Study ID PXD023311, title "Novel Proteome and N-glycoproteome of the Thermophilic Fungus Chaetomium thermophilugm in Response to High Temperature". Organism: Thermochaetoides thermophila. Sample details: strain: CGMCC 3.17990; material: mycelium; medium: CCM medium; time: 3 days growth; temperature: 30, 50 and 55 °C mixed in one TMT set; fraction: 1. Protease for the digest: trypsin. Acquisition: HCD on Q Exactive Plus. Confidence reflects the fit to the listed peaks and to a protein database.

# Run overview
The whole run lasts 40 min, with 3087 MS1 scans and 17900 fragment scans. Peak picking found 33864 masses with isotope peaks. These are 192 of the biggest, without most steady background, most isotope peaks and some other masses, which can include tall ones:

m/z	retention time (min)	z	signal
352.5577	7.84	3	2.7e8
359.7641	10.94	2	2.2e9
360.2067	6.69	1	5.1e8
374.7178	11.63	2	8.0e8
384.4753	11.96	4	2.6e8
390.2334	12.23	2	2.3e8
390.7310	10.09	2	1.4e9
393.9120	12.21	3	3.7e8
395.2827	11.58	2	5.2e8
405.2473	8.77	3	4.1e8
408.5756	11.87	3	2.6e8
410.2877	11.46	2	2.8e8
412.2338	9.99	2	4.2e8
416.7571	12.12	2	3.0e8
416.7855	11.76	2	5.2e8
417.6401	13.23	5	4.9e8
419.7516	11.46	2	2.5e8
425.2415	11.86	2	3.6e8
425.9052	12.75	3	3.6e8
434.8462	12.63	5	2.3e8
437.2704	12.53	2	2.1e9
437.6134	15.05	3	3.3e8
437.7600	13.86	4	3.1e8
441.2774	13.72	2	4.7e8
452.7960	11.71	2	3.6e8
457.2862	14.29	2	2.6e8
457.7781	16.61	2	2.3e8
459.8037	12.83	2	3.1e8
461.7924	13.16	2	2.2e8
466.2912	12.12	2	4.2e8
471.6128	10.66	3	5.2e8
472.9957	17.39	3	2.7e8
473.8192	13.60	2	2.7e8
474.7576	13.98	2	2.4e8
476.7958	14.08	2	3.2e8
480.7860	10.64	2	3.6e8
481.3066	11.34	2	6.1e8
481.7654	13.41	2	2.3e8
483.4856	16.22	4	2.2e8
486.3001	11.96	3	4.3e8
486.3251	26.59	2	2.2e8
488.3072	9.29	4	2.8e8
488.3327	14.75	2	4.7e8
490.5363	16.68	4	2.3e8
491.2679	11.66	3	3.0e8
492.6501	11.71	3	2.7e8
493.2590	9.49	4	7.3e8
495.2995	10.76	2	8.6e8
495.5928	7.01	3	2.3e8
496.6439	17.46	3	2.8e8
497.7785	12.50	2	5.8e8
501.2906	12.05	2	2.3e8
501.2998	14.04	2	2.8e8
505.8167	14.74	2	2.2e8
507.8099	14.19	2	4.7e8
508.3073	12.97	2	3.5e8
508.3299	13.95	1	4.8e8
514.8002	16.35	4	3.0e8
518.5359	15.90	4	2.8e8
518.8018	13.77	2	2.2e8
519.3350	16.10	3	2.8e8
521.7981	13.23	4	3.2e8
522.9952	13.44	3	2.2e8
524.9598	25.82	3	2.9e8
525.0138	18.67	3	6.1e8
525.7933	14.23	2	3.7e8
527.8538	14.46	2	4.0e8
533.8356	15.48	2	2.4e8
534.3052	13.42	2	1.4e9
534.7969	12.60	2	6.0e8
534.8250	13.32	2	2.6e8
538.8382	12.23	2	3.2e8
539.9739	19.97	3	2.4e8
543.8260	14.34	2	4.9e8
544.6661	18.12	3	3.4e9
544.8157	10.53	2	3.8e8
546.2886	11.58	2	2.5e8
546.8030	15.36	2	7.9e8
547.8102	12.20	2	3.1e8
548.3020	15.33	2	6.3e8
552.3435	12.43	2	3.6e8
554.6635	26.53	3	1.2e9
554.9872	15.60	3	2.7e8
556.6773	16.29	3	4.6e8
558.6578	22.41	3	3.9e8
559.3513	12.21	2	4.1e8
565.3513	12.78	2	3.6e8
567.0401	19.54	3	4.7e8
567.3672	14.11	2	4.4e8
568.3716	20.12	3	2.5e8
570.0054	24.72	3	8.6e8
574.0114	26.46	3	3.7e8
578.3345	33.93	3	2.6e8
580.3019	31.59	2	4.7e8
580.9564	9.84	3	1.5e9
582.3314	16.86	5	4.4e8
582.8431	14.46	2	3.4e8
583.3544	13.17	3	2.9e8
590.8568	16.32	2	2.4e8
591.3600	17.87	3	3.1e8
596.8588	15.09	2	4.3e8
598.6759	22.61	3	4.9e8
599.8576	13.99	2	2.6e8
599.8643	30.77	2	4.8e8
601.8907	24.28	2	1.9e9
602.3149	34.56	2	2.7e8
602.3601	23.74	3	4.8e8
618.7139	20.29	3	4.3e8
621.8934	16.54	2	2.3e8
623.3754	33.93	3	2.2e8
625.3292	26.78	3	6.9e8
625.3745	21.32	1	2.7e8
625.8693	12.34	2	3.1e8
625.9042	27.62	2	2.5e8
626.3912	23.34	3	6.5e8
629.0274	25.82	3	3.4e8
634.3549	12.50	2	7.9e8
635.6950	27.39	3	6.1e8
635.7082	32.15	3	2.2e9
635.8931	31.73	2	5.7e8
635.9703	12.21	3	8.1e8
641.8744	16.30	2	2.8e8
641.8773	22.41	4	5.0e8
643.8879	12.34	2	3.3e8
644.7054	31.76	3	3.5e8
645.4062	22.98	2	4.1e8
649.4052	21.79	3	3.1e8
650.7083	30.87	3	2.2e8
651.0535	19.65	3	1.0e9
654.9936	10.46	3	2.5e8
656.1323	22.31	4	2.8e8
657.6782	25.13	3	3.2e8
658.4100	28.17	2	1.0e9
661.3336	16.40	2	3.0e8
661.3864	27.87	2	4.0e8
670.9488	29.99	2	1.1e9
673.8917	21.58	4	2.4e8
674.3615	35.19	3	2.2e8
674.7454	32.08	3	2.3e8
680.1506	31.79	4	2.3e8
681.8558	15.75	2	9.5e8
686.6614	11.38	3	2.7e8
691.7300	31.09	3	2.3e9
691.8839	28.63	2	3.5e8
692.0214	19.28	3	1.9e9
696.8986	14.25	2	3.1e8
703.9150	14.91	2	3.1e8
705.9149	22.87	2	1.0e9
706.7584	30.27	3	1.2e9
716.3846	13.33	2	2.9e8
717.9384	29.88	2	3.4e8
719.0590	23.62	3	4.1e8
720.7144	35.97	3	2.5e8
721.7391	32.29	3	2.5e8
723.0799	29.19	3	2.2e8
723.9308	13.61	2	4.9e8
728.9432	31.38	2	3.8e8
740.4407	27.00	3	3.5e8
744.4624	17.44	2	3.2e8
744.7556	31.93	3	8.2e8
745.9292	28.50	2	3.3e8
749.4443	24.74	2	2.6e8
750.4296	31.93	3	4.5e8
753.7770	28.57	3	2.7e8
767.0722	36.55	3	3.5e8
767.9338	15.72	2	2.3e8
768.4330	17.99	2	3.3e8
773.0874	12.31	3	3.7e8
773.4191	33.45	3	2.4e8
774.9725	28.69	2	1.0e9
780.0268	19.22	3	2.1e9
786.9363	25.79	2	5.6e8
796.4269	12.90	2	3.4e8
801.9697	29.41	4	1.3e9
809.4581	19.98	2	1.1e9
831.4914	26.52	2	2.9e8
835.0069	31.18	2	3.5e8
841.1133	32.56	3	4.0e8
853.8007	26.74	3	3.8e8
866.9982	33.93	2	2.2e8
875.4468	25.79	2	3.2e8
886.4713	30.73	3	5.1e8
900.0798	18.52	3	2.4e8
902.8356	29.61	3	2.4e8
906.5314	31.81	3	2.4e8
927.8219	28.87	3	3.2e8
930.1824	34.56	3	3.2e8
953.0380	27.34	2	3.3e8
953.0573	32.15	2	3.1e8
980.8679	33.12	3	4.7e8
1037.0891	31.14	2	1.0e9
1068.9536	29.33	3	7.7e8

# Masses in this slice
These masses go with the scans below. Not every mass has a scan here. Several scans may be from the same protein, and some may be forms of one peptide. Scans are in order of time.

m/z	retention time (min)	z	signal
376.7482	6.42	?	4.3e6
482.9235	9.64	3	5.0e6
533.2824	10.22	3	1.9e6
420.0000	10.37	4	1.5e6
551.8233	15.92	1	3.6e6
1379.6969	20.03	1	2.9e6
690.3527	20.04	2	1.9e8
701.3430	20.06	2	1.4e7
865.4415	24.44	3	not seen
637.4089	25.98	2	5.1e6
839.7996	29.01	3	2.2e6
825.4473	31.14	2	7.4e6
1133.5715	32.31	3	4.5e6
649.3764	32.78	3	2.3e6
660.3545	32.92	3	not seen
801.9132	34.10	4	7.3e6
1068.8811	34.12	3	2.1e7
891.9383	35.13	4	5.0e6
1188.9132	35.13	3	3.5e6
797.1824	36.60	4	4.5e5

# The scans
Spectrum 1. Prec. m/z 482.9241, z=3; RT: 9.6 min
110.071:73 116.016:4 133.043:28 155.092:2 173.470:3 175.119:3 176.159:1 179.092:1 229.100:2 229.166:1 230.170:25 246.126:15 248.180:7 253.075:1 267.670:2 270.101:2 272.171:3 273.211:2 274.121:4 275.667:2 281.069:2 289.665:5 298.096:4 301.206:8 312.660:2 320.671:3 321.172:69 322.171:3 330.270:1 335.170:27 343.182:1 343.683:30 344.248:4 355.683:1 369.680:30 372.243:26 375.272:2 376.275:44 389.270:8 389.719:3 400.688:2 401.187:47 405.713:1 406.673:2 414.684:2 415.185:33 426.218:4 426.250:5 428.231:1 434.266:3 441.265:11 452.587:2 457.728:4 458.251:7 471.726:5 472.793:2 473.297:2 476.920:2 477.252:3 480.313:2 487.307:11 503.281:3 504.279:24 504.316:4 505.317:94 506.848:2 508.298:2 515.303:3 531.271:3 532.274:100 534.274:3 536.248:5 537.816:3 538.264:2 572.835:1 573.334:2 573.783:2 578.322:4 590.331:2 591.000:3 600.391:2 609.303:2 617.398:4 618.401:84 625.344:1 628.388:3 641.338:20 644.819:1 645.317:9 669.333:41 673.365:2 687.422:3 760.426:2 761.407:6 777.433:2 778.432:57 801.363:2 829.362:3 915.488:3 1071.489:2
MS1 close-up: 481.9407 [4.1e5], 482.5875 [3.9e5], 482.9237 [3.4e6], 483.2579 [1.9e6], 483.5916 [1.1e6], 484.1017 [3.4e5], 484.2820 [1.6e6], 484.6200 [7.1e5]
Proposed sequence: [TMT6plex]-AAC[Carbamidomethyl]HC[Carbamidomethyl]LEK[TMT6plex] (confidence 0.99)
From: BRO1 domain-containing protein (CTHT_0020270, G0S3A2, Chaetomium thermophilum)
Marked peaks: 376.275 is y1 +K[TMT6plex]; 505.317 is y2 +E; 618.401 is y3 +L; 778.432 is y4 +C[Carbamidomethyl]; 389.719 is y4^2; 915.488 is y5 +H; 458.251 is y5^2; 538.264 is y6^2 +C[Carbamidomethyl]; 573.783 is y7^2 +A; 301.206 is b1 +[TMT6plex]-A; 372.243 is b2 +A; 532.274 is b3 +C[Carbamidomethyl]; 669.333 is b4 +H; 335.170 is b4^2; 829.362 is b5 +C[Carbamidomethyl]; 415.185 is b5^2; 471.726 is b6^2 +L; 1071.489 is b7 +E; 536.248 is b7^2; 487.307 is y2-H2O; 600.391 is y3-H2O; 760.426 is y4-H2O; 761.407 is y4-NH3; 273.211 is a1; 344.248 is a2; 504.279 is a3; 641.338 is a4; 801.363 is a5; 476.920 is parent-H2O^3; 477.252 is parent-NH3^3; 246.126 is internal-C[Carbamidomethyl]L-CO; 270.101 is internal-C[Carbamidomethyl]H-CO; 274.121 is internal-C[Carbamidomethyl]L; 298.096 is internal-C[Carbamidomethyl]H; 110.071 is immonium H; 133.043 is immonium C(cam); 230.170 is tag ion

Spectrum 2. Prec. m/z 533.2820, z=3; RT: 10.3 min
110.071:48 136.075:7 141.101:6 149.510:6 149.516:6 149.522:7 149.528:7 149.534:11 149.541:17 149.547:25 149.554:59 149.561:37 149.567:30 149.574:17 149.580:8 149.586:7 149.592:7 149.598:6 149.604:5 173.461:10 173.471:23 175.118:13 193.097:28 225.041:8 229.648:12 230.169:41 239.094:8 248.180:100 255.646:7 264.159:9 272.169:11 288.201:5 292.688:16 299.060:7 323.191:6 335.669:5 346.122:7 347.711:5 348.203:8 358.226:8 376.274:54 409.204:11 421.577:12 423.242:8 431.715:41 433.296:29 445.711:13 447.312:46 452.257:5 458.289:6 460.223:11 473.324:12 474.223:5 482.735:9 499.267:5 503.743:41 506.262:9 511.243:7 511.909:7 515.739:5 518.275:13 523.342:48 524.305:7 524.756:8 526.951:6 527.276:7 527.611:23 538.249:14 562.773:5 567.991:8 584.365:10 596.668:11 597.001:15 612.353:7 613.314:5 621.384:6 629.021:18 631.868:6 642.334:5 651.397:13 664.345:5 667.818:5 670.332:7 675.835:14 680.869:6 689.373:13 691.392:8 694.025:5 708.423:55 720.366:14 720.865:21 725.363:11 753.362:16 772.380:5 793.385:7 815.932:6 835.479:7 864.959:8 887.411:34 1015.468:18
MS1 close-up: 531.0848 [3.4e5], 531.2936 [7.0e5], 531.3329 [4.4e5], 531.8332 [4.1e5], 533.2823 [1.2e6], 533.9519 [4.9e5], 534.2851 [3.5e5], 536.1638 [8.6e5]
Proposed sequence: [TMT6plex]-YD[Carbamidomethyl]STHGQFK[TMT6plex] (confidence 0.60)
From: Glyceraldehyde-3-phosphate dehydrogenase (CTHT_0004880, G0RXZ8, Chaetomium thermophilum), if the peptide is right
Marked peaks: 376.274 is y1 +K[TMT6plex]; 523.342 is y2 +F; 651.397 is y3 +Q; 708.423 is y4 +G; 423.242 is y5^2 +H; 753.362 is b4; 445.711 is b5^2 +H; 474.223 is b6^2 +G; 538.249 is b7^2 +Q; 691.392 is y4-NH3; 725.363 is a4; 527.276 is parent-H2O^3; 527.611 is parent-NH3^3; 110.071 is immonium H; 136.075 is immonium Y; 230.169 is tag ion

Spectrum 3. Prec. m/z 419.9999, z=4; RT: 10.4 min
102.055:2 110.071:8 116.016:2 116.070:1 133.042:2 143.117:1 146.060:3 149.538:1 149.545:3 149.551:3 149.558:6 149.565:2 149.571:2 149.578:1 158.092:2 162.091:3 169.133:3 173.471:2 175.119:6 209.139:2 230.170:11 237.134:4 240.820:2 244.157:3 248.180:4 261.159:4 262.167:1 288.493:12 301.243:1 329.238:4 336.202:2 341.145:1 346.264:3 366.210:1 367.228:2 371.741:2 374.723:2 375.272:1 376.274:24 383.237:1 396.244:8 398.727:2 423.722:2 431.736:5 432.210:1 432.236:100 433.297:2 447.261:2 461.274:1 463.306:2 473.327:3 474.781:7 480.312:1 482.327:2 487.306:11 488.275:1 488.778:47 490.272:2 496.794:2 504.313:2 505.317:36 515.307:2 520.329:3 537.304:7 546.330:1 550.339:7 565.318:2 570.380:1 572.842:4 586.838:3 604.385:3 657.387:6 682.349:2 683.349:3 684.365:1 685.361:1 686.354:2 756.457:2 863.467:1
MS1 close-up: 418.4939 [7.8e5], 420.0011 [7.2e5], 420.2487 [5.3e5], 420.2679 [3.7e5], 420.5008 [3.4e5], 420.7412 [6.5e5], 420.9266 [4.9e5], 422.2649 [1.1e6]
Proposed sequence: [TMT6plex]-HRPQDLPVEK[TMT6plex] (confidence 0.99)
From: chitinase (CTHT_0018850, G0S2X6, Chaetomium thermophilum)
Marked peaks: 376.274 is y1 +K[TMT6plex]; 505.317 is y2 +E; 604.385 is y3 +V; 367.228 is b1 +[TMT6plex]-H; 262.167 is b2^2 +R; 374.723 is b4^2 +PQ; 863.467 is b5 +D; 432.236 is b5^2; 288.493 is b5^3; 488.778 is b6^2 +L; 537.304 is b7^2 +P; 586.838 is b8^2 +V; 487.306 is y2-H2O; 244.157 is y2-H2O^2; 366.210 is b4-NH3^2; 423.722 is b5-NH3^2; 341.145 is internal-PQD; 102.055 is immonium E; 110.071 is immonium H; 230.170 is tag ion

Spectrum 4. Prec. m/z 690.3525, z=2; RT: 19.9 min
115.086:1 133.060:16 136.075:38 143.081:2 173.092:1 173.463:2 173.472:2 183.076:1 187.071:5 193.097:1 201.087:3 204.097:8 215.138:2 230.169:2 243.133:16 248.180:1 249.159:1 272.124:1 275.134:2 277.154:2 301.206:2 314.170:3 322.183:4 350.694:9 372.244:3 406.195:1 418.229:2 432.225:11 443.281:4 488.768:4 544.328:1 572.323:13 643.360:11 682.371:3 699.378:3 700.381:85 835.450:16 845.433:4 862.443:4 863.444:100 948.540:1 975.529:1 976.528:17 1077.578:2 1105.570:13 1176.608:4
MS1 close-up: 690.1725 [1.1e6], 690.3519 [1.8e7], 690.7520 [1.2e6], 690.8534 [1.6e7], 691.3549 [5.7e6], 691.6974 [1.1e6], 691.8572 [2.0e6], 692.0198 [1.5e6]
Proposed sequence: [TMT6plex]-AAAEAGYLEAAN (confidence 0.99)
From: O-acetylhomoserine aminocarboxypropyltransferase (CTHT_0008580, G0S034, Chaetomium thermophilum)
Marked peaks: 133.060 is y1 +N; 204.097 is y2 +A; 275.134 is y3 +A; 301.206 is b1 +[TMT6plex]-A; 372.244 is b2 +A; 443.281 is b3 +A; 572.323 is b4 +E; 643.360 is b5 +A; 700.381 is b6 +G; 863.444 is b7 +Y; 976.528 is b8 +L; 1105.570 is b9 +E; 1176.608 is b10 +A; 187.071 is y2-NH3; 682.371 is b6-H2O; 845.433 is b7-H2O; 544.328 is a4; 835.450 is a7; 1077.578 is a9; 115.086 is internal-AA-CO; 143.081 is internal-AA; 173.092 is internal-AE-CO; 183.076 is internal-AE-H2O; 201.087 is internal-AE; 215.138 is internal-LE-CO; 243.133 is internal-LE; 249.159 is internal-YL-CO; 272.124 is internal-AAE; 277.154 is internal-YL; 314.170 is internal-LEA; 406.195 is internal-YLE; 136.075 is immonium Y; 230.169 is tag ion

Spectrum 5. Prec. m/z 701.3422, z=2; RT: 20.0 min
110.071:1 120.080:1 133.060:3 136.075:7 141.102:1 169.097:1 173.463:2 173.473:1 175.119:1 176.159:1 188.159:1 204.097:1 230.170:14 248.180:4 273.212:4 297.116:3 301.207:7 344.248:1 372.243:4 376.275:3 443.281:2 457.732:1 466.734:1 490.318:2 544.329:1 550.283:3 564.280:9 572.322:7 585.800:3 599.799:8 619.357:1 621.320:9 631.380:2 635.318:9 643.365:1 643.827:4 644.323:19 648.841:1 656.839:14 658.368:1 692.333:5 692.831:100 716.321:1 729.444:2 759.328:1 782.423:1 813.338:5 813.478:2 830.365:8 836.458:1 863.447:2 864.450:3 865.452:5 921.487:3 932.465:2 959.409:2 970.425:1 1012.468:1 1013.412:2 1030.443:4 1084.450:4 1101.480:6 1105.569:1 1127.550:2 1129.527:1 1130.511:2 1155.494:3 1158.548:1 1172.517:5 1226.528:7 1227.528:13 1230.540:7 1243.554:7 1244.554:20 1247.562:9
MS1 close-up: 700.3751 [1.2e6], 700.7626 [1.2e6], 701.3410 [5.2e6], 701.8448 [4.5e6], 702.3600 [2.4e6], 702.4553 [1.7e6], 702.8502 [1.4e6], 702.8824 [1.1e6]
Relative to scan 4, the neutral mass is about 21.98 Da heavier. Recurring here: scan 4's b1, b2, b3, b4, b5, b7, y1 and y2. Shifted by that mass: that scan's b9 to 1127.550.
Proposed sequence: [TMT6plex]-AAAEAGYLEAAN and a sodium ion in place of a proton (+21.982 Da), position not fixed by the fragments (confidence 0.90)
From: O-acetylhomoserine aminocarboxypropyltransferase (CTHT_0008580, G0S034, Chaetomium thermophilum)
Marked peaks: 133.060 is y1 +N; 204.097 is y2 +A; 759.328 is y7; 830.365 is y8 +A; 959.409 is y9 +E; 1030.443 is y10 +A; 1101.480 is y11 +A; 301.207 is b1 +[TMT6plex]-A; 372.243 is b2 +A; 443.281 is b3 +A; 572.322 is b4 +E; 643.365 is b5 +A; 863.447 is b7 +GY; 1127.550 is b9 +LE[Cation:Na]; 813.338 is y8-NH3; 1013.412 is y10-NH3; 1084.450 is y11-NH3; 273.212 is a1; 344.248 is a2; 544.329 is a4; 692.333 is parent-H2O^2; 692.831 is parent-NH3^2; 136.075 is immonium Y; 230.170 is tag ion

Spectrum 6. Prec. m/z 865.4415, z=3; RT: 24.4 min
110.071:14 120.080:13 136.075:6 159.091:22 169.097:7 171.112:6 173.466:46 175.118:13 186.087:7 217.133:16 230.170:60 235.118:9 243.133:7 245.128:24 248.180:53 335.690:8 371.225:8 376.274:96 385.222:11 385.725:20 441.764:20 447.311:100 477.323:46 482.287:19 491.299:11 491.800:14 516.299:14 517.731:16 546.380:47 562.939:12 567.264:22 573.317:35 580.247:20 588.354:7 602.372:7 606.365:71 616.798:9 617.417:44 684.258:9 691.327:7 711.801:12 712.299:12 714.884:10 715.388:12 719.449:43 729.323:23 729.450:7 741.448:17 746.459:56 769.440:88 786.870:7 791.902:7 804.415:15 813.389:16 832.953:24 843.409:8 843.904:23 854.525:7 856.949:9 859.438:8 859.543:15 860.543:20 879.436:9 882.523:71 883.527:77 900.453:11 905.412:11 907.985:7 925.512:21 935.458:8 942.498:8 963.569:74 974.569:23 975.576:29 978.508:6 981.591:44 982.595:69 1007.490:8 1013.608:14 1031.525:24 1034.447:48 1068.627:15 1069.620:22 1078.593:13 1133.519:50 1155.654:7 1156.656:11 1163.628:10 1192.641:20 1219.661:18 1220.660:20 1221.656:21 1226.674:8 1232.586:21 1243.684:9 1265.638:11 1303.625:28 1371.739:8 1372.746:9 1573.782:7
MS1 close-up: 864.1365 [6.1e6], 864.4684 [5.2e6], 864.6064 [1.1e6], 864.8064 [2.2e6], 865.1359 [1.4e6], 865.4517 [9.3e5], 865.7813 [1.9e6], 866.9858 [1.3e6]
Proposed sequence: NAQEHPEVEVVAVNDPFIETK[TMT6plex] (confidence 0.90)
From: Glyceraldehyde-3-phosphate dehydrogenase (CTHT_0004880, G0RXZ8, Chaetomium thermophilum)
Marked peaks: 376.274 is y1 +K[TMT6plex]; 477.323 is y2 +T; 606.365 is y3 +E; 719.449 is y4 +I; 963.569 is y6 +PF; 482.287 is y6^2; 1078.593 is y7 +D; 1192.641 is y8 +N; 186.087 is b2 +NA; 580.247 is b5 +QEH; 905.412 is b8 +PEV; 1034.447 is b9 +E; 517.731 is b9^2; 1133.519 is b10 +V; 567.264 is b10^2; 1232.586 is b11 +V; 616.798 is b11^2; 1303.625 is b12 +A; 588.354 is y3-H2O; 859.438 is parent-H2O^3; 110.071 is immonium H; 120.080 is immonium F; 230.170 is tag ion

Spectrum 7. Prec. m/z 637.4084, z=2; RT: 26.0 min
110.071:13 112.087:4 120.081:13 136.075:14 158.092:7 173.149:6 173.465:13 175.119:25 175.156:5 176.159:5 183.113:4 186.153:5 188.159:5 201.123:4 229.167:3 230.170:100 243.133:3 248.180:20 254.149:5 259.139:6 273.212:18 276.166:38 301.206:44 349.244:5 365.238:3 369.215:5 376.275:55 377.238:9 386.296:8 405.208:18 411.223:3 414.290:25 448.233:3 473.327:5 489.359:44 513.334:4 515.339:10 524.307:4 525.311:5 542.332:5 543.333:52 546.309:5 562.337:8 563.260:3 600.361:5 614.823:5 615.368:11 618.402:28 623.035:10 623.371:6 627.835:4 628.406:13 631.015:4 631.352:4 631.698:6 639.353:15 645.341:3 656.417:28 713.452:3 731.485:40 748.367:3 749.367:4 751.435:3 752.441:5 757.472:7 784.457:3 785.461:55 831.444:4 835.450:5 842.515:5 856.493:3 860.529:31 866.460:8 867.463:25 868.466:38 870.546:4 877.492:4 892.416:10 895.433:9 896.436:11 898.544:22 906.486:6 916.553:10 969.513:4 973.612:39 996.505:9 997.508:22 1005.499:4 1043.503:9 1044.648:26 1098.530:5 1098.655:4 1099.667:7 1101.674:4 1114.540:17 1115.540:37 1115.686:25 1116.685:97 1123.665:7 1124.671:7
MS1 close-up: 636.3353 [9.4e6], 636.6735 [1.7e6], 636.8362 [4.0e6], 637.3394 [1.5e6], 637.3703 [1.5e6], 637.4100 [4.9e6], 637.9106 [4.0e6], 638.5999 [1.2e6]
Proposed sequence: [TMT6plex]-ALELELK[TMT6plex] (confidence 0.99)
From: TATA element modulatory factor 1 TATA binding domain-containing protein (CTHT_0008890, G0S064, Chaetomium thermophilum)
Marked peaks: 376.275 is y1 +K[TMT6plex]; 489.359 is y2 +L; 618.402 is y3 +E; 731.485 is y4 +L; 860.529 is y5 +E; 973.612 is y6 +L; 301.206 is b1 +[TMT6plex]-A; 414.290 is b2 +L; 543.333 is b3 +E; 656.417 is b4 +L; 785.461 is b5 +E; 898.544 is b6 +L; 842.515 is y5-H2O; 273.212 is a1; 386.296 is a2; 515.339 is a3; 870.546 is a6; 628.406 is parent-H2O^2; 230.170 is tag ion

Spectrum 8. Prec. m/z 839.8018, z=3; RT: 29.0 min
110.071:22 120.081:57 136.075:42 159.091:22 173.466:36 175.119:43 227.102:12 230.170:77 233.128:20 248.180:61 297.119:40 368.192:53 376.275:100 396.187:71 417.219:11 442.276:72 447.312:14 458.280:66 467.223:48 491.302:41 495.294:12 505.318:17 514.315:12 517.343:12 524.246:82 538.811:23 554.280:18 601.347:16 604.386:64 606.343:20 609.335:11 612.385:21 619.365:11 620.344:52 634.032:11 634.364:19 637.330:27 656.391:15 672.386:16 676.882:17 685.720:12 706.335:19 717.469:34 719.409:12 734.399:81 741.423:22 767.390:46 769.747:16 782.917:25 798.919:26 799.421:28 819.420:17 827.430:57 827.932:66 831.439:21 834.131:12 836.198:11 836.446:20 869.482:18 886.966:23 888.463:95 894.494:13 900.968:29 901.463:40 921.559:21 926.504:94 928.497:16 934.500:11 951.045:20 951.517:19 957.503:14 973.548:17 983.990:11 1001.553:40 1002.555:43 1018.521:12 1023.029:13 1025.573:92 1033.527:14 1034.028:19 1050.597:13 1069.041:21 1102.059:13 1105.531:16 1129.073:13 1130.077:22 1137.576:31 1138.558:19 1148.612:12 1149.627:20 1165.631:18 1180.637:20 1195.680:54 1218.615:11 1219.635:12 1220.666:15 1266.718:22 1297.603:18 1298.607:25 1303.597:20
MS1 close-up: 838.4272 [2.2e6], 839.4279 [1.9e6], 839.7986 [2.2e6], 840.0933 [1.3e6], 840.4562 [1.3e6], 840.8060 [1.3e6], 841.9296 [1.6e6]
Proposed sequence: none found

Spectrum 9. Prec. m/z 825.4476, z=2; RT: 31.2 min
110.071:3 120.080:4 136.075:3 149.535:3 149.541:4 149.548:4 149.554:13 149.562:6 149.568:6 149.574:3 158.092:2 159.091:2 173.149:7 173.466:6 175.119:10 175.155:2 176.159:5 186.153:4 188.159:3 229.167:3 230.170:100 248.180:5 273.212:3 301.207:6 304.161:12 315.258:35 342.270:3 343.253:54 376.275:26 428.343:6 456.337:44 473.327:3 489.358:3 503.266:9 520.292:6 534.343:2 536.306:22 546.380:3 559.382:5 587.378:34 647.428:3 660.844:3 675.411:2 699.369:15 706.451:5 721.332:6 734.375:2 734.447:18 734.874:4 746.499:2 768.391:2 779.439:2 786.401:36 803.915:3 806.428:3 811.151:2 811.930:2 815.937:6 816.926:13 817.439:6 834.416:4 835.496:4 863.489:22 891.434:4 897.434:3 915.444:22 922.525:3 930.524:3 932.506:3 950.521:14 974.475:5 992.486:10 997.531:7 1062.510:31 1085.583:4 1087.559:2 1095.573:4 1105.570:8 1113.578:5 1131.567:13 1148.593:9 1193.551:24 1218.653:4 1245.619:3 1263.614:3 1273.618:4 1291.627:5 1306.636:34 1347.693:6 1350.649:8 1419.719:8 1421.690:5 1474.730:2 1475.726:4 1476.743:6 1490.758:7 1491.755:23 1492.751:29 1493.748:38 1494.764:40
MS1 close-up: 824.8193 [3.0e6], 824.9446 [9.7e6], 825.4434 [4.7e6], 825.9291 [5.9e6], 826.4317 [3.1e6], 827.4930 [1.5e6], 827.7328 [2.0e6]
Proposed sequence: [TMT6plex]-ILMFESYC[Carbamidomethyl]K[TMT6plex] picked at isotope +1 (confidence 0.99)
From: Eukaryotic translation initiation factor 3 subunit E (INT6, G0S383, Chaetomium thermophilum)
Marked peaks: 376.275 is y1 +K[TMT6plex]; 536.306 is y2 +C[Carbamidomethyl]; 699.369 is y3 +Y; 786.401 is y4 +S; 915.444 is y5 +E; 1062.510 is y6 +F; 1193.551 is y7 +M; 1306.636 is y8 +L; 343.253 is b1 +[TMT6plex]-I; 456.337 is b2 +L; 587.378 is b3 +M; 734.447 is b4 +F; 863.489 is b5 +E; 950.521 is b6 +S; 1113.578 is b7 +Y; 1273.618 is b8 +C[Carbamidomethyl]; 768.391 is y4-H2O; 897.434 is y5-H2O; 932.506 is b6-H2O; 1095.573 is b7-H2O; 315.258 is a1; 428.343 is a2; 559.382 is a3; 706.451 is a4; 835.496 is a5; 922.525 is a6; 1085.583 is a7; 1245.619 is a8; 815.937 is parent-H2O^2; 120.080 is immonium F; 136.075 is immonium Y; 230.170 is tag ion

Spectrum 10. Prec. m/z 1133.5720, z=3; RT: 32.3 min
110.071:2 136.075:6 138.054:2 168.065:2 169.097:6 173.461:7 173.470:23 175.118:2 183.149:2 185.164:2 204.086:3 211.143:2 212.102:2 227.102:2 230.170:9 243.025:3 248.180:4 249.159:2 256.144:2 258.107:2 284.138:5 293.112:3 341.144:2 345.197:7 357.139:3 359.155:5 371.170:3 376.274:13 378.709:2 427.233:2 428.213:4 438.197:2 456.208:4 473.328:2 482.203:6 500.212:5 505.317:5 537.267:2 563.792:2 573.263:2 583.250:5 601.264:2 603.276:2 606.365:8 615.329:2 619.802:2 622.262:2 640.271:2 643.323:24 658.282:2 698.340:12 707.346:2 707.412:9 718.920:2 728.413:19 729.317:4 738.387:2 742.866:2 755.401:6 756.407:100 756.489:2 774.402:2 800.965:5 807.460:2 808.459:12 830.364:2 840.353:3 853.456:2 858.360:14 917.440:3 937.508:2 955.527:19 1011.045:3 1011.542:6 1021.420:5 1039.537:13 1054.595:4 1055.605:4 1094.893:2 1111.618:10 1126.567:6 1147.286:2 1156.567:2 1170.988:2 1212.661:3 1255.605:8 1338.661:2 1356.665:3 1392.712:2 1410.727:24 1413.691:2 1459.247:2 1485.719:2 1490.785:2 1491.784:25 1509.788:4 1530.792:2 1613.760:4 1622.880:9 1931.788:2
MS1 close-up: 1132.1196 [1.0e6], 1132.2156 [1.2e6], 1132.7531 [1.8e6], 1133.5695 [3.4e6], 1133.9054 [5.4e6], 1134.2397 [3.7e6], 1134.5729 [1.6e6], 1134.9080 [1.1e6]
Proposed sequence: [TMT6plex]-DPSNIPWSETGAEYIVES[Dehydrated]TGVFTTTEK[TMT6plex] (confidence 0.50); else [TMT6plex]-DPSNIPWSETGAEYIVE[Dehydrated]STGVFTTTEK[TMT6plex] (confidence 0.40)
From: Glyceraldehyde-3-phosphate dehydrogenase (CTHT_0004880, G0RXZ8, Chaetomium thermophilum)
Marked peaks for the first candidate: 376.274 is y1 +K[TMT6plex]; 505.317 is y2 +E; 606.365 is y3 +T; 707.412 is y4 +T; 808.459 is y5 +T; 955.527 is y6 +F; 1054.595 is y7 +V; 1111.618 is y8 +G; 1212.661 is y9 +T; 1410.727 is y11 +ES[Dehydrated]; 1509.788 is y12 +V; 755.401 is y12^2; 1622.880 is y13 +I; 345.197 is b1 +[TMT6plex]-D; 643.323 is b4 +PSN; 756.407 is b5 +I; 853.456 is b6 +P; 1039.537 is b7 +W; 1126.567 is b8 +S; 1255.605 is b9 +E; 1356.665 is b10 +T; 1413.691 is b11 +G; 1613.760 is b13 +AE; 937.508 is y6-H2O; 1392.712 is y11-H2O; 1491.784 is y12-H2O; 1338.661 is b10-H2O; 615.329 is a4; 728.413 is a5; 1011.542 is a7; 183.149 is internal-IP-CO; 211.143 is internal-IP; 256.144 is internal-PW-CO; 258.107 is internal-GAE; 284.138 is internal-PW; 293.112 is internal-EY; 357.139 is internal-ES[Dehydrated]TG; 359.155 is internal-ETGA; 371.170 is internal-PWS; 500.212 is internal-PWSE; 601.264 is internal-PWSET; 658.282 is internal-PWSETG; 136.075 is immonium Y; 230.170 is tag ion; 1055.605 is y7 M+1

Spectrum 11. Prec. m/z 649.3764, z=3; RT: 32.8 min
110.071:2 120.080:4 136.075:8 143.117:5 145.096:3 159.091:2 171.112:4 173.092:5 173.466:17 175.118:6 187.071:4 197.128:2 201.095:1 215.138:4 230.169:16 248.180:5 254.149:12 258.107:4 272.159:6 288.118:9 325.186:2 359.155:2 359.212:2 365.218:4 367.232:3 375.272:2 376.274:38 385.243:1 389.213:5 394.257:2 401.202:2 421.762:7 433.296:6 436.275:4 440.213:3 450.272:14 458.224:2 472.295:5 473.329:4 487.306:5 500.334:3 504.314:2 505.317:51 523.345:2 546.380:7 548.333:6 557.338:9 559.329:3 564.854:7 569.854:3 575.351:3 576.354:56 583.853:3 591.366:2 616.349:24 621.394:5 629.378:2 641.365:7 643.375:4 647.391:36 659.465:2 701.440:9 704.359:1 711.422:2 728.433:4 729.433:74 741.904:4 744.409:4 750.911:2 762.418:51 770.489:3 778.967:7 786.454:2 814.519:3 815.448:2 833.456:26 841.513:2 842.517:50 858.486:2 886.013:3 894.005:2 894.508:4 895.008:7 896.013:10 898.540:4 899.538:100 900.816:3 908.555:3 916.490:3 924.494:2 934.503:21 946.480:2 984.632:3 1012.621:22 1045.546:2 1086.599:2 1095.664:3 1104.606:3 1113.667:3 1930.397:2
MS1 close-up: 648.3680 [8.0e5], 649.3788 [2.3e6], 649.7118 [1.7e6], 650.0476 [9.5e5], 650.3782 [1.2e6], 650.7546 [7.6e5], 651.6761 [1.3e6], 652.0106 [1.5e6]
Proposed sequence: [TMT6plex]-ELSGLLGLTADAAEK[TMT6plex] (confidence 0.99)
From: Eukaryotic translation initiation factor 3 subunit E (INT6, G0S383, Chaetomium thermophilum)
Marked peaks: 376.274 is y1 +K[TMT6plex]; 505.317 is y2 +E; 576.354 is y3 +A; 647.391 is y4 +A; 762.418 is y5 +D; 833.456 is y6 +A; 934.503 is y7 +T; 1104.606 is y9 +GL; 359.212 is b1 +[TMT6plex]-E; 472.295 is b2 +L; 559.329 is b3 +S; 616.349 is b4 +G; 729.433 is b5 +L; 842.517 is b6 +L; 899.538 is b7 +G; 1012.621 is b8 +L; 1113.667 is b9 +T; 487.306 is y2-H2O; 629.378 is y4-H2O; 744.409 is y5-H2O; 815.448 is y6-H2O; 916.490 is y7-H2O; 1086.599 is y9-H2O; 711.422 is b5-H2O; 1095.664 is b9-H2O; 701.440 is a5; 814.519 is a6; 984.632 is a8; 643.375 is parent-H2O^3; 143.117 is internal-GL-CO; 145.096 is internal-TA-CO; 171.112 is internal-GL; 173.092 is internal-TA; 187.071 is internal-AD; 197.128 is internal-LT-H2O; 215.138 is internal-LT; 254.149 is internal-GLT-H2O; 258.107 is internal-ADA; 272.159 is internal-GLT; 288.118 is internal-TAD; 359.155 is internal-TADA; 385.243 is internal-LGLT; 401.202 is internal-LTAD; 230.169 is tag ion
Another precursor seems to contribute: [TMT6plex]-AK[TMT6plex]ELVELLSDVDR, 3+, precursor 649.05. Ions: 175.118 is y1; 389.213 is y3; 704.359 is y6; 946.480 is y8; 1045.546 is y9

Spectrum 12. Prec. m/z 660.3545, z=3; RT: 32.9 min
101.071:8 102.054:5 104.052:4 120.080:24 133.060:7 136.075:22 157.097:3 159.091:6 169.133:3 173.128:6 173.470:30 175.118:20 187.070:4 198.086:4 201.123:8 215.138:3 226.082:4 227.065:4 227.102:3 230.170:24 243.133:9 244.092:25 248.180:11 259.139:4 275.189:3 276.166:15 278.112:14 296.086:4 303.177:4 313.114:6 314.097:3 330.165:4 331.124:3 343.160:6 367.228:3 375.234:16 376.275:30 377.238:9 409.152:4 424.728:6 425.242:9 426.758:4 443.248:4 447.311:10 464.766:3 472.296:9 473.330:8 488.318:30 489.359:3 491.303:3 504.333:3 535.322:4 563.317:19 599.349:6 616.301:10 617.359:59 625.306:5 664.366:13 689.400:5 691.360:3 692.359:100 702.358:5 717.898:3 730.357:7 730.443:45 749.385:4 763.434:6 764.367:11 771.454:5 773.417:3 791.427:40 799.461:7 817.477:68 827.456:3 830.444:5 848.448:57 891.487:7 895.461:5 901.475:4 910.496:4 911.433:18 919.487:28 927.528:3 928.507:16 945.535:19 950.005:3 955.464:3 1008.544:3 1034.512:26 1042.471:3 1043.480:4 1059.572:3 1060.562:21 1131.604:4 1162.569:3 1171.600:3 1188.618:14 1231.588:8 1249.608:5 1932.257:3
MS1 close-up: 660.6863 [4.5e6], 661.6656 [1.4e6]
Proposed sequence: [TMT6plex]-FWEVGADQSLELVTR (confidence 0.99)
From: Uncharacterized protein (CTHT_0058290, G0SCS8, Chaetomium thermophilum)
Marked peaks: 175.118 is y1 +R; 276.166 is y2 +T; 375.234 is y3 +V; 488.318 is y4 +L; 617.359 is y5 +E; 730.443 is y6 +L; 817.477 is y7 +S; 945.535 is y8 +Q; 1060.562 is y9 +D; 1131.604 is y10 +A; 1188.618 is y11 +G; 377.238 is b1 +[TMT6plex]-F; 563.317 is b2 +W; 692.359 is b3 +E; 791.427 is b4 +V; 848.448 is b5 +G; 919.487 is b6 +A; 1034.512 is b7 +D; 1162.569 is b8 +Q; 1249.608 is b9 +S; 259.139 is y2-NH3; 599.349 is y5-H2O; 799.461 is y7-H2O; 927.528 is y8-H2O; 928.507 is y8-NH3; 1171.600 is y11-NH3; 773.417 is b4-H2O; 830.444 is b5-H2O; 901.475 is b6-H2O; 1231.588 is b9-H2O; 535.322 is a2; 664.366 is a3; 763.434 is a4; 891.487 is a6; 157.097 is internal-VG; 173.128 is internal-SL-CO; 187.070 is internal-AD; 201.123 is internal-SL; 215.138 is internal-LE-CO; 243.133 is internal-LE; 244.092 is internal-DQ; 313.114 is internal-DQS-H2O; 330.165 is internal-SLE; 331.124 is internal-DQS; 343.160 is internal-VGAD; 443.248 is internal-SLEL; 101.071 is immonium Q; 102.054 is immonium E; 120.080 is immonium F; 159.091 is immonium W; 230.170 is tag ion

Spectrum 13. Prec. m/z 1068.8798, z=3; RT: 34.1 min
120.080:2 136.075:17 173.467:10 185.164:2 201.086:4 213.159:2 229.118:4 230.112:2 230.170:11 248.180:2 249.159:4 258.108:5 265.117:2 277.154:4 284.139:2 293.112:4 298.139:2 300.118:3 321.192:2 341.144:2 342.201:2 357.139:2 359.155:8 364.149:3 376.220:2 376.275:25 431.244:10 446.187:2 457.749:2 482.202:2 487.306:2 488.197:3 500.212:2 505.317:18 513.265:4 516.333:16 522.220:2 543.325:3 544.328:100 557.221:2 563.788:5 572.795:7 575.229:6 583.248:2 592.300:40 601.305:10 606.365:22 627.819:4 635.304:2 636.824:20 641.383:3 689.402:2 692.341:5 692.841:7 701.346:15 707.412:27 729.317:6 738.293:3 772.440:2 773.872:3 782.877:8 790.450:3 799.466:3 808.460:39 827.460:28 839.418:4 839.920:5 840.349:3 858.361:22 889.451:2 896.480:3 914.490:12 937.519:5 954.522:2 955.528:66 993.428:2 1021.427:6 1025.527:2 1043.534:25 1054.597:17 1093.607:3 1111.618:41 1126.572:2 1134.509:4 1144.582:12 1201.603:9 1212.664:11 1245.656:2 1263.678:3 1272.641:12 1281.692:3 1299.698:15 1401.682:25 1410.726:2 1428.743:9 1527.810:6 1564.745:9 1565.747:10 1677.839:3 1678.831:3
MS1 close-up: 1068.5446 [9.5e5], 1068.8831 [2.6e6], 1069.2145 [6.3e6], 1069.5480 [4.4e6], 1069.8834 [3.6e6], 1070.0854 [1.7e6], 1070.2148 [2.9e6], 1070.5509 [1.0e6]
Proposed sequence: [TMT6plex]-SNIPWSETGAEYIVESTGVFTTTEK[TMT6plex] (confidence 0.99)
From: Glyceraldehyde-3-phosphate dehydrogenase (CTHT_0004880, G0RXZ8, Chaetomium thermophilum)
Marked peaks: 376.275 is y1 +K[TMT6plex]; 505.317 is y2 +E; 606.365 is y3 +T; 707.412 is y4 +T; 808.460 is y5 +T; 955.528 is y6 +F; 1054.597 is y7 +V; 1111.618 is y8 +G; 1212.664 is y9 +T; 1299.698 is y10 +S; 1428.743 is y11 +E; 1527.810 is y12 +V; 431.244 is b2 +[TMT6plex]-SN; 544.328 is b3 +I; 641.383 is b4 +P; 827.460 is b5 +W; 914.490 is b6 +S; 1043.534 is b7 +E; 1144.582 is b8 +T; 1201.603 is b9 +G; 1272.641 is b10 +A; 1401.682 is b11 +E; 1564.745 is b12 +Y; 1677.839 is b13 +I; 487.306 is y2-H2O; 689.402 is y4-H2O; 790.450 is y5-H2O; 937.519 is y6-H2O; 1093.607 is y8-H2O; 1281.692 is y10-H2O; 1410.726 is y11-H2O; 896.480 is b6-H2O; 1025.527 is b7-H2O; 1126.572 is b8-H2O; 516.333 is a3; 799.466 is a5; 185.164 is internal-IV-CO; 201.086 is internal-AE; 213.159 is internal-IV; 229.118 is internal-VE; 230.112 is internal-TGA; 249.159 is internal-YI-CO; 258.108 is internal-GAE; 265.117 is internal-EY-CO; 277.154 is internal-YI; 284.139 is internal-PW; 293.112 is internal-EY; 342.201 is internal-IVE; 359.155 is internal-ETGA; 364.149 is internal-AEY; 376.220 is internal-YIV; 500.212 is internal-PWSE; 120.080 is immonium F; 136.075 is immonium Y; 230.170 is tag ion; 1565.747 is b12 M+1; 1678.831 is b13 M+1

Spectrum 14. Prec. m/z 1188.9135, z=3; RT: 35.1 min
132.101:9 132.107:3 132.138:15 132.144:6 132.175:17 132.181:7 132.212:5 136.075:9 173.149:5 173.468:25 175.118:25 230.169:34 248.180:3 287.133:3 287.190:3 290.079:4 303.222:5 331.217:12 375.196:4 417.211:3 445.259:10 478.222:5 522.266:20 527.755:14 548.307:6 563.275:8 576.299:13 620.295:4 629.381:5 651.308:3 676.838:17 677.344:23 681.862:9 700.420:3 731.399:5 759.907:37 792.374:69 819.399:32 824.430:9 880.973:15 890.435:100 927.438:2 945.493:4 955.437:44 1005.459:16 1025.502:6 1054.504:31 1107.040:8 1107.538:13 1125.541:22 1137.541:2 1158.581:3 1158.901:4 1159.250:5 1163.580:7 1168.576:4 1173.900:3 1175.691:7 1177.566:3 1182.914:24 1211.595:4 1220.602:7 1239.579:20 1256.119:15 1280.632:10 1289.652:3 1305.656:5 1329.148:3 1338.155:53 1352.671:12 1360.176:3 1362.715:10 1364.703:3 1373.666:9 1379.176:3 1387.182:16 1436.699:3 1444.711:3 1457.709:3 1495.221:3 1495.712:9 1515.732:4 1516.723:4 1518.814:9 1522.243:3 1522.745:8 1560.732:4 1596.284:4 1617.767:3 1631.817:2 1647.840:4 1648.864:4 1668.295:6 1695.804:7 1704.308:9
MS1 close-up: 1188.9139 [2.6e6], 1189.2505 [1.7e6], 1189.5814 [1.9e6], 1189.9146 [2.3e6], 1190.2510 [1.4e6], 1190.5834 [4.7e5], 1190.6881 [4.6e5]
Proposed sequence: [TMT6plex]-TNMTDYVANLYC[Carbamidomethyl]ELEGVK[TMT6plex]DAPAEFAER (confidence 0.99)
From: Eukaryotic translation initiation factor 3 subunit E (INT6, G0S383, Chaetomium thermophilum)
Marked peaks: 175.118 is y1 +R; 375.196 is y3 +AE; 522.266 is y4 +F; 651.308 is y5 +E; 819.399 is y7 +PA; 890.435 is y8 +A; 1005.459 is y9 +D; 1362.715 is y10 +K[TMT6plex]; 681.862 is y10^2; 731.399 is y11^2 +V; 1518.814 is y12 +G; 759.907 is y12^2; 1647.840 is y13 +E; 824.430 is y13^2; 880.973 is y14^2 +L; 945.493 is y15^2 +E; 1025.502 is y16^2 +C[Carbamidomethyl]; 1107.040 is y17^2 +Y; 1163.580 is y18^2 +L; 1220.602 is y19^2 +N; 1256.119 is y20^2 +A; 1305.656 is y21^2 +V; 1387.182 is y22^2 +Y; 1444.711 is y23^2 +D; 1495.221 is y24^2 +T; 1560.732 is y25^2 +M; 1617.767 is y26^2 +N; 331.217 is b1 +[TMT6plex]-T; 445.259 is b2 +N; 576.299 is b3 +M; 677.344 is b4 +T; 792.374 is b5 +D; 955.437 is b6 +Y; 1054.504 is b7 +V; 1125.541 is b8 +A; 1239.579 is b9 +N; 1352.671 is b10 +L; 1515.732 is b11 +Y; 1280.632 is b18^2; 1338.155 is b19^2 +D; 1373.666 is b20^2 +A; 1457.709 is b22^2 +PA; 1522.243 is b23^2 +E; 1695.804 is b26^2 +FAE; 287.133 is y2-NH3; 1211.595 is y19-H2O^2; 1107.538 is b8-H2O; 1329.148 is b19-H2O^2; 303.222 is a1; 548.307 is a3; 927.438 is a6; 1182.914 is parent-H2O^3; 290.079 is internal-C[Carbamidomethyl]E; 629.381 is internal-GVK[TMT6plex]D; 136.075 is immonium Y; 230.169 is tag ion; 1495.712 is y24^2 M+1; 1516.723 is b11 M+1; 1522.745 is b23^2 M+1

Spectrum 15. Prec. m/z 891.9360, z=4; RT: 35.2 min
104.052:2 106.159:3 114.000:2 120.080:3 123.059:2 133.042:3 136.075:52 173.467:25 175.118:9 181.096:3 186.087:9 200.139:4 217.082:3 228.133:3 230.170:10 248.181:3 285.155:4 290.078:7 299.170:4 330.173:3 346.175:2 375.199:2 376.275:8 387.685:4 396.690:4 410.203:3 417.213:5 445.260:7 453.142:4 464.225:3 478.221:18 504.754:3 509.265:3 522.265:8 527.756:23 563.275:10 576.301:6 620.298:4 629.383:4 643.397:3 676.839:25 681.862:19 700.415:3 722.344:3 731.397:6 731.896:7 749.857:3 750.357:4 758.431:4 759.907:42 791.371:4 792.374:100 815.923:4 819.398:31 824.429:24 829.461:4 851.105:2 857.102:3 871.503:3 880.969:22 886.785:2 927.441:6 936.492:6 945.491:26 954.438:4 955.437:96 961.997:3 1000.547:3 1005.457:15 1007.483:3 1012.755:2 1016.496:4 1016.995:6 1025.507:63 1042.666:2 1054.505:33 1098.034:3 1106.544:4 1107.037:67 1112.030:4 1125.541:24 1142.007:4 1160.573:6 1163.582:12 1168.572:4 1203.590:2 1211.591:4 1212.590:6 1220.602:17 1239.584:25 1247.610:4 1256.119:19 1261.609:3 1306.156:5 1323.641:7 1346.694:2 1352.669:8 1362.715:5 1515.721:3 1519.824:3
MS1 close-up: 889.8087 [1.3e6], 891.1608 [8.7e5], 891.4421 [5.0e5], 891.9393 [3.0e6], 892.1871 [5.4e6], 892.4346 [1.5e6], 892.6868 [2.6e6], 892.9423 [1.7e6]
Same neutral mass as scan 14, in a different charge state and at about the same time. Shared peaks include scan 14's y13^2, y14^2, y15^2, y16^2, y17^2, y18^2, y19^2 and y20^2.
Proposed sequence: [TMT6plex]-TNMTDYVANLYC[Carbamidomethyl]ELEGVK[TMT6plex]DAPAEFAER (confidence 0.99)
From: Eukaryotic translation initiation factor 3 subunit E (INT6, G0S383, Chaetomium thermophilum)
Marked peaks: 175.118 is y1 +R; 375.199 is y3 +AE; 522.265 is y4 +F; 722.344 is y6 +AE; 819.398 is y7 +P; 410.203 is y7^2; 1005.457 is y9 +DA; 1362.715 is y10 +K[TMT6plex]; 681.862 is y10^2; 731.397 is y11^2 +V; 759.907 is y12^2 +G; 824.429 is y13^2 +E; 880.969 is y14^2 +L; 945.491 is y15^2 +E; 1025.507 is y16^2 +C[Carbamidomethyl]; 1107.037 is y17^2 +Y; 1163.582 is y18^2 +L; 1220.602 is y19^2 +N; 1256.119 is y20^2 +A; 445.260 is b2 +[TMT6plex]-TN; 576.301 is b3 +M; 792.374 is b5 +TD; 955.437 is b6 +Y; 1054.505 is b7 +V; 1125.541 is b8 +A; 1239.584 is b9 +N; 1352.669 is b10 +L; 1515.721 is b11 +Y; 815.923 is y13-NH3^2; 936.492 is y15-H2O^2; 1016.496 is y16-H2O^2; 1016.995 is y16-NH3^2; 1098.034 is y17-H2O^2; 1211.591 is y19-H2O^2; 1247.610 is y20-NH3^2; 927.441 is a6; 186.087 is internal-AN; 200.139 is internal-NL-CO; 217.082 is internal-TD; 228.133 is internal-NL; 285.155 is internal-VAN; 290.078 is internal-C[Carbamidomethyl]E; 299.170 is internal-ANL; 453.142 is internal-YC[Carbamidomethyl]E; 629.383 is internal-GVK[TMT6plex]D; 643.397 is internal-EGVK[TMT6plex]; 104.052 is immonium M; 120.080 is immonium F; 133.042 is immonium C(cam); 136.075 is immonium Y; 230.170 is tag ion; 731.896 is y11^2 M+1

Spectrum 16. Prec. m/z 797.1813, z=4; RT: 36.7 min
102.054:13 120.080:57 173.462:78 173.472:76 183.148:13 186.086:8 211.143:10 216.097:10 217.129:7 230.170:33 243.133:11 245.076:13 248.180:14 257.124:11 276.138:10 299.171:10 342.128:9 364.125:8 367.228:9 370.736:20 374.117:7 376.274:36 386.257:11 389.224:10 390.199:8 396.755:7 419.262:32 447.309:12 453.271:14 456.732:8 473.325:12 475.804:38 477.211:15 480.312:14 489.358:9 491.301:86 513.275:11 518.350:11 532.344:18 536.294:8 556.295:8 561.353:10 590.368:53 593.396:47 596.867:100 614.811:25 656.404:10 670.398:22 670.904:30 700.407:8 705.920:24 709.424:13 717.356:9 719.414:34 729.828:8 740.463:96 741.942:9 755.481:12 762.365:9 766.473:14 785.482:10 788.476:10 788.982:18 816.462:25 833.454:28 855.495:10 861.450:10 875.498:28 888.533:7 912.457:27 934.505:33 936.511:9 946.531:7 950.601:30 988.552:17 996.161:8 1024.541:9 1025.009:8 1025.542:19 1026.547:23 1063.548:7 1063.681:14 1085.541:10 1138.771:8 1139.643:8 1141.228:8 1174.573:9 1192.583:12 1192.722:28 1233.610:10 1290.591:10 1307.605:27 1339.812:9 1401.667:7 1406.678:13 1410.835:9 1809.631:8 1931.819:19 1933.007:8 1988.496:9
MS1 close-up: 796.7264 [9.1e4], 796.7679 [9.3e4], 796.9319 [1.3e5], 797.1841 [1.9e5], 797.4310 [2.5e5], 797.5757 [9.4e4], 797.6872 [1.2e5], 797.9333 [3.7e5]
Proposed sequence: [TMT6plex]-HLLFPLLEFAAGQLVDEETNEVK[TMT6plex]D (confidence 0.99)
From: Eukaryotic translation initiation factor 3 subunit E (INT6, G0S383, Chaetomium thermophilum)
Marked peaks: 491.301 is y2 +K[TMT6plex]D; 590.368 is y3 +V; 719.414 is y4 +E; 833.454 is y5 +N; 934.505 is y6 +T; 1063.548 is y7 +E; 1192.583 is y8 +E; 1307.605 is y9 +D; 1406.678 is y10 +V; 367.228 is b1 +[TMT6plex]-H; 480.312 is b2 +L; 593.396 is b3 +L; 740.463 is b4 +F; 370.736 is b4^2; 419.262 is b5^2 +P; 950.601 is b6 +L; 475.804 is b6^2; 1063.681 is b7 +L; 532.344 is b7^2; 1192.722 is b8 +E; 596.867 is b8^2; 1339.812 is b9 +F; 670.398 is b9^2; 1410.835 is b10 +A; 705.920 is b10^2; 1174.573 is y8-H2O; 1290.591 is y9-NH3; 988.552 is b16-H2O^2; 183.148 is internal-PL-CO; 186.086 is internal-GQ; 211.143 is internal-PL; 216.097 is internal-TN; 243.133 is internal-LE; 245.076 is internal-DE; 257.124 is internal-AGQ; 299.171 is internal-GQL; 374.117 is internal-DEE; 390.199 is internal-LEF; 453.271 is internal-PLLE; 102.054 is immonium E; 120.080 is immonium F; 230.170 is tag ion; 670.904 is b9^2 M+1

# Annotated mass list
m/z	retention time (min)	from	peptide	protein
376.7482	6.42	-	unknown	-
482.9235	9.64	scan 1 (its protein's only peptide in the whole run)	[TMT6plex]-AAC[Carbamidomethyl]HC[Carbamidomethyl]LEK[TMT6plex]	BRO1 domain-containing protein (G0S3A2) (rests on one peptide)
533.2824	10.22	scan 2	[TMT6plex]-YD[Carbamidomethyl]STHGQFK[TMT6plex] (uncertain)	Glyceraldehyde-3-phosphate dehydrogenase (G0RXZ8), if the peptide is right
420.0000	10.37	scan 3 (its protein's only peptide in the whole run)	[TMT6plex]-HRPQDLPVEK[TMT6plex]	chitinase (G0S2X6) (rests on one peptide)
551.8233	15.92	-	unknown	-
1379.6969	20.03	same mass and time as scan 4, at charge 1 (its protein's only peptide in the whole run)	[TMT6plex]-AAAEAGYLEAAN	O-acetylhomoserine aminocarboxypropyltransferase (G0S034) (rests on one peptide)
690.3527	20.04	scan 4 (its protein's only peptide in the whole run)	[TMT6plex]-AAAEAGYLEAAN	O-acetylhomoserine aminocarboxypropyltransferase (G0S034) (rests on one peptide)
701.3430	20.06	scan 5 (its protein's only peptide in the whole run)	[TMT6plex]-AAAEAGYLEAAN and a sodium ion in place of a proton (+21.982 Da), position not fixed by the fragments	O-acetylhomoserine aminocarboxypropyltransferase (G0S034) (rests on one peptide)
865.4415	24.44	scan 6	NAQEHPEVEVVAVNDPFIETK[TMT6plex]	Glyceraldehyde-3-phosphate dehydrogenase (G0RXZ8)
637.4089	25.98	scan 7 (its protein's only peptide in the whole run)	[TMT6plex]-ALELELK[TMT6plex]	TATA element modulatory factor 1 TATA binding domain-containing protein (G0S064) (rests on one peptide)
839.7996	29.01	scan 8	unknown	-
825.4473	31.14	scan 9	[TMT6plex]-ILMFESYC[Carbamidomethyl]K[TMT6plex] picked at isotope +1	INT6
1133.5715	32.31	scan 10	[TMT6plex]-DPSNIPWSETGAEYIVES[Dehydrated]TGVFTTTEK[TMT6plex] (site uncertain)	Glyceraldehyde-3-phosphate dehydrogenase (G0RXZ8)
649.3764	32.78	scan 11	[TMT6plex]-ELSGLLGLTADAAEK[TMT6plex]	INT6
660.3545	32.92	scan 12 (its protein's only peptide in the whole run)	[TMT6plex]-FWEVGADQSLELVTR	Uncharacterized protein (G0SCS8) (rests on one peptide)
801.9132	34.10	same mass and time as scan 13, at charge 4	[TMT6plex]-SNIPWSETGAEYIVESTGVFTTTEK[TMT6plex]	Glyceraldehyde-3-phosphate dehydrogenase (G0RXZ8)
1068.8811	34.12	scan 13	[TMT6plex]-SNIPWSETGAEYIVESTGVFTTTEK[TMT6plex]	Glyceraldehyde-3-phosphate dehydrogenase (G0RXZ8)
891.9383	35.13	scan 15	[TMT6plex]-TNMTDYVANLYC[Carbamidomethyl]ELEGVK[TMT6plex]DAPAEFAER	INT6
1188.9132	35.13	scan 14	[TMT6plex]-TNMTDYVANLYC[Carbamidomethyl]ELEGVK[TMT6plex]DAPAEFAER	INT6
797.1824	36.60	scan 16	[TMT6plex]-HLLFPLLEFAAGQLVDEETNEVK[TMT6plex]D	INT6

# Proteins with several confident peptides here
- Scans 6, 10 and 13: 3 peptides of Glyceraldehyde-3-phosphate dehydrogenase (CTHT_0004880, G0RXZ8, Chaetomium thermophilum). These scans cover residues 20-40 and 80-106 of its 338 residues. Scan 2 may belong here too.
- Scans 9, 11, 14, 15 and 16: 4 peptides of Eukaryotic translation initiation factor 3 subunit E (INT6, G0S383, Chaetomium thermophilum). These scans cover residues 28-51, 69-95, 360-368 and 377-391 of its 446 residues.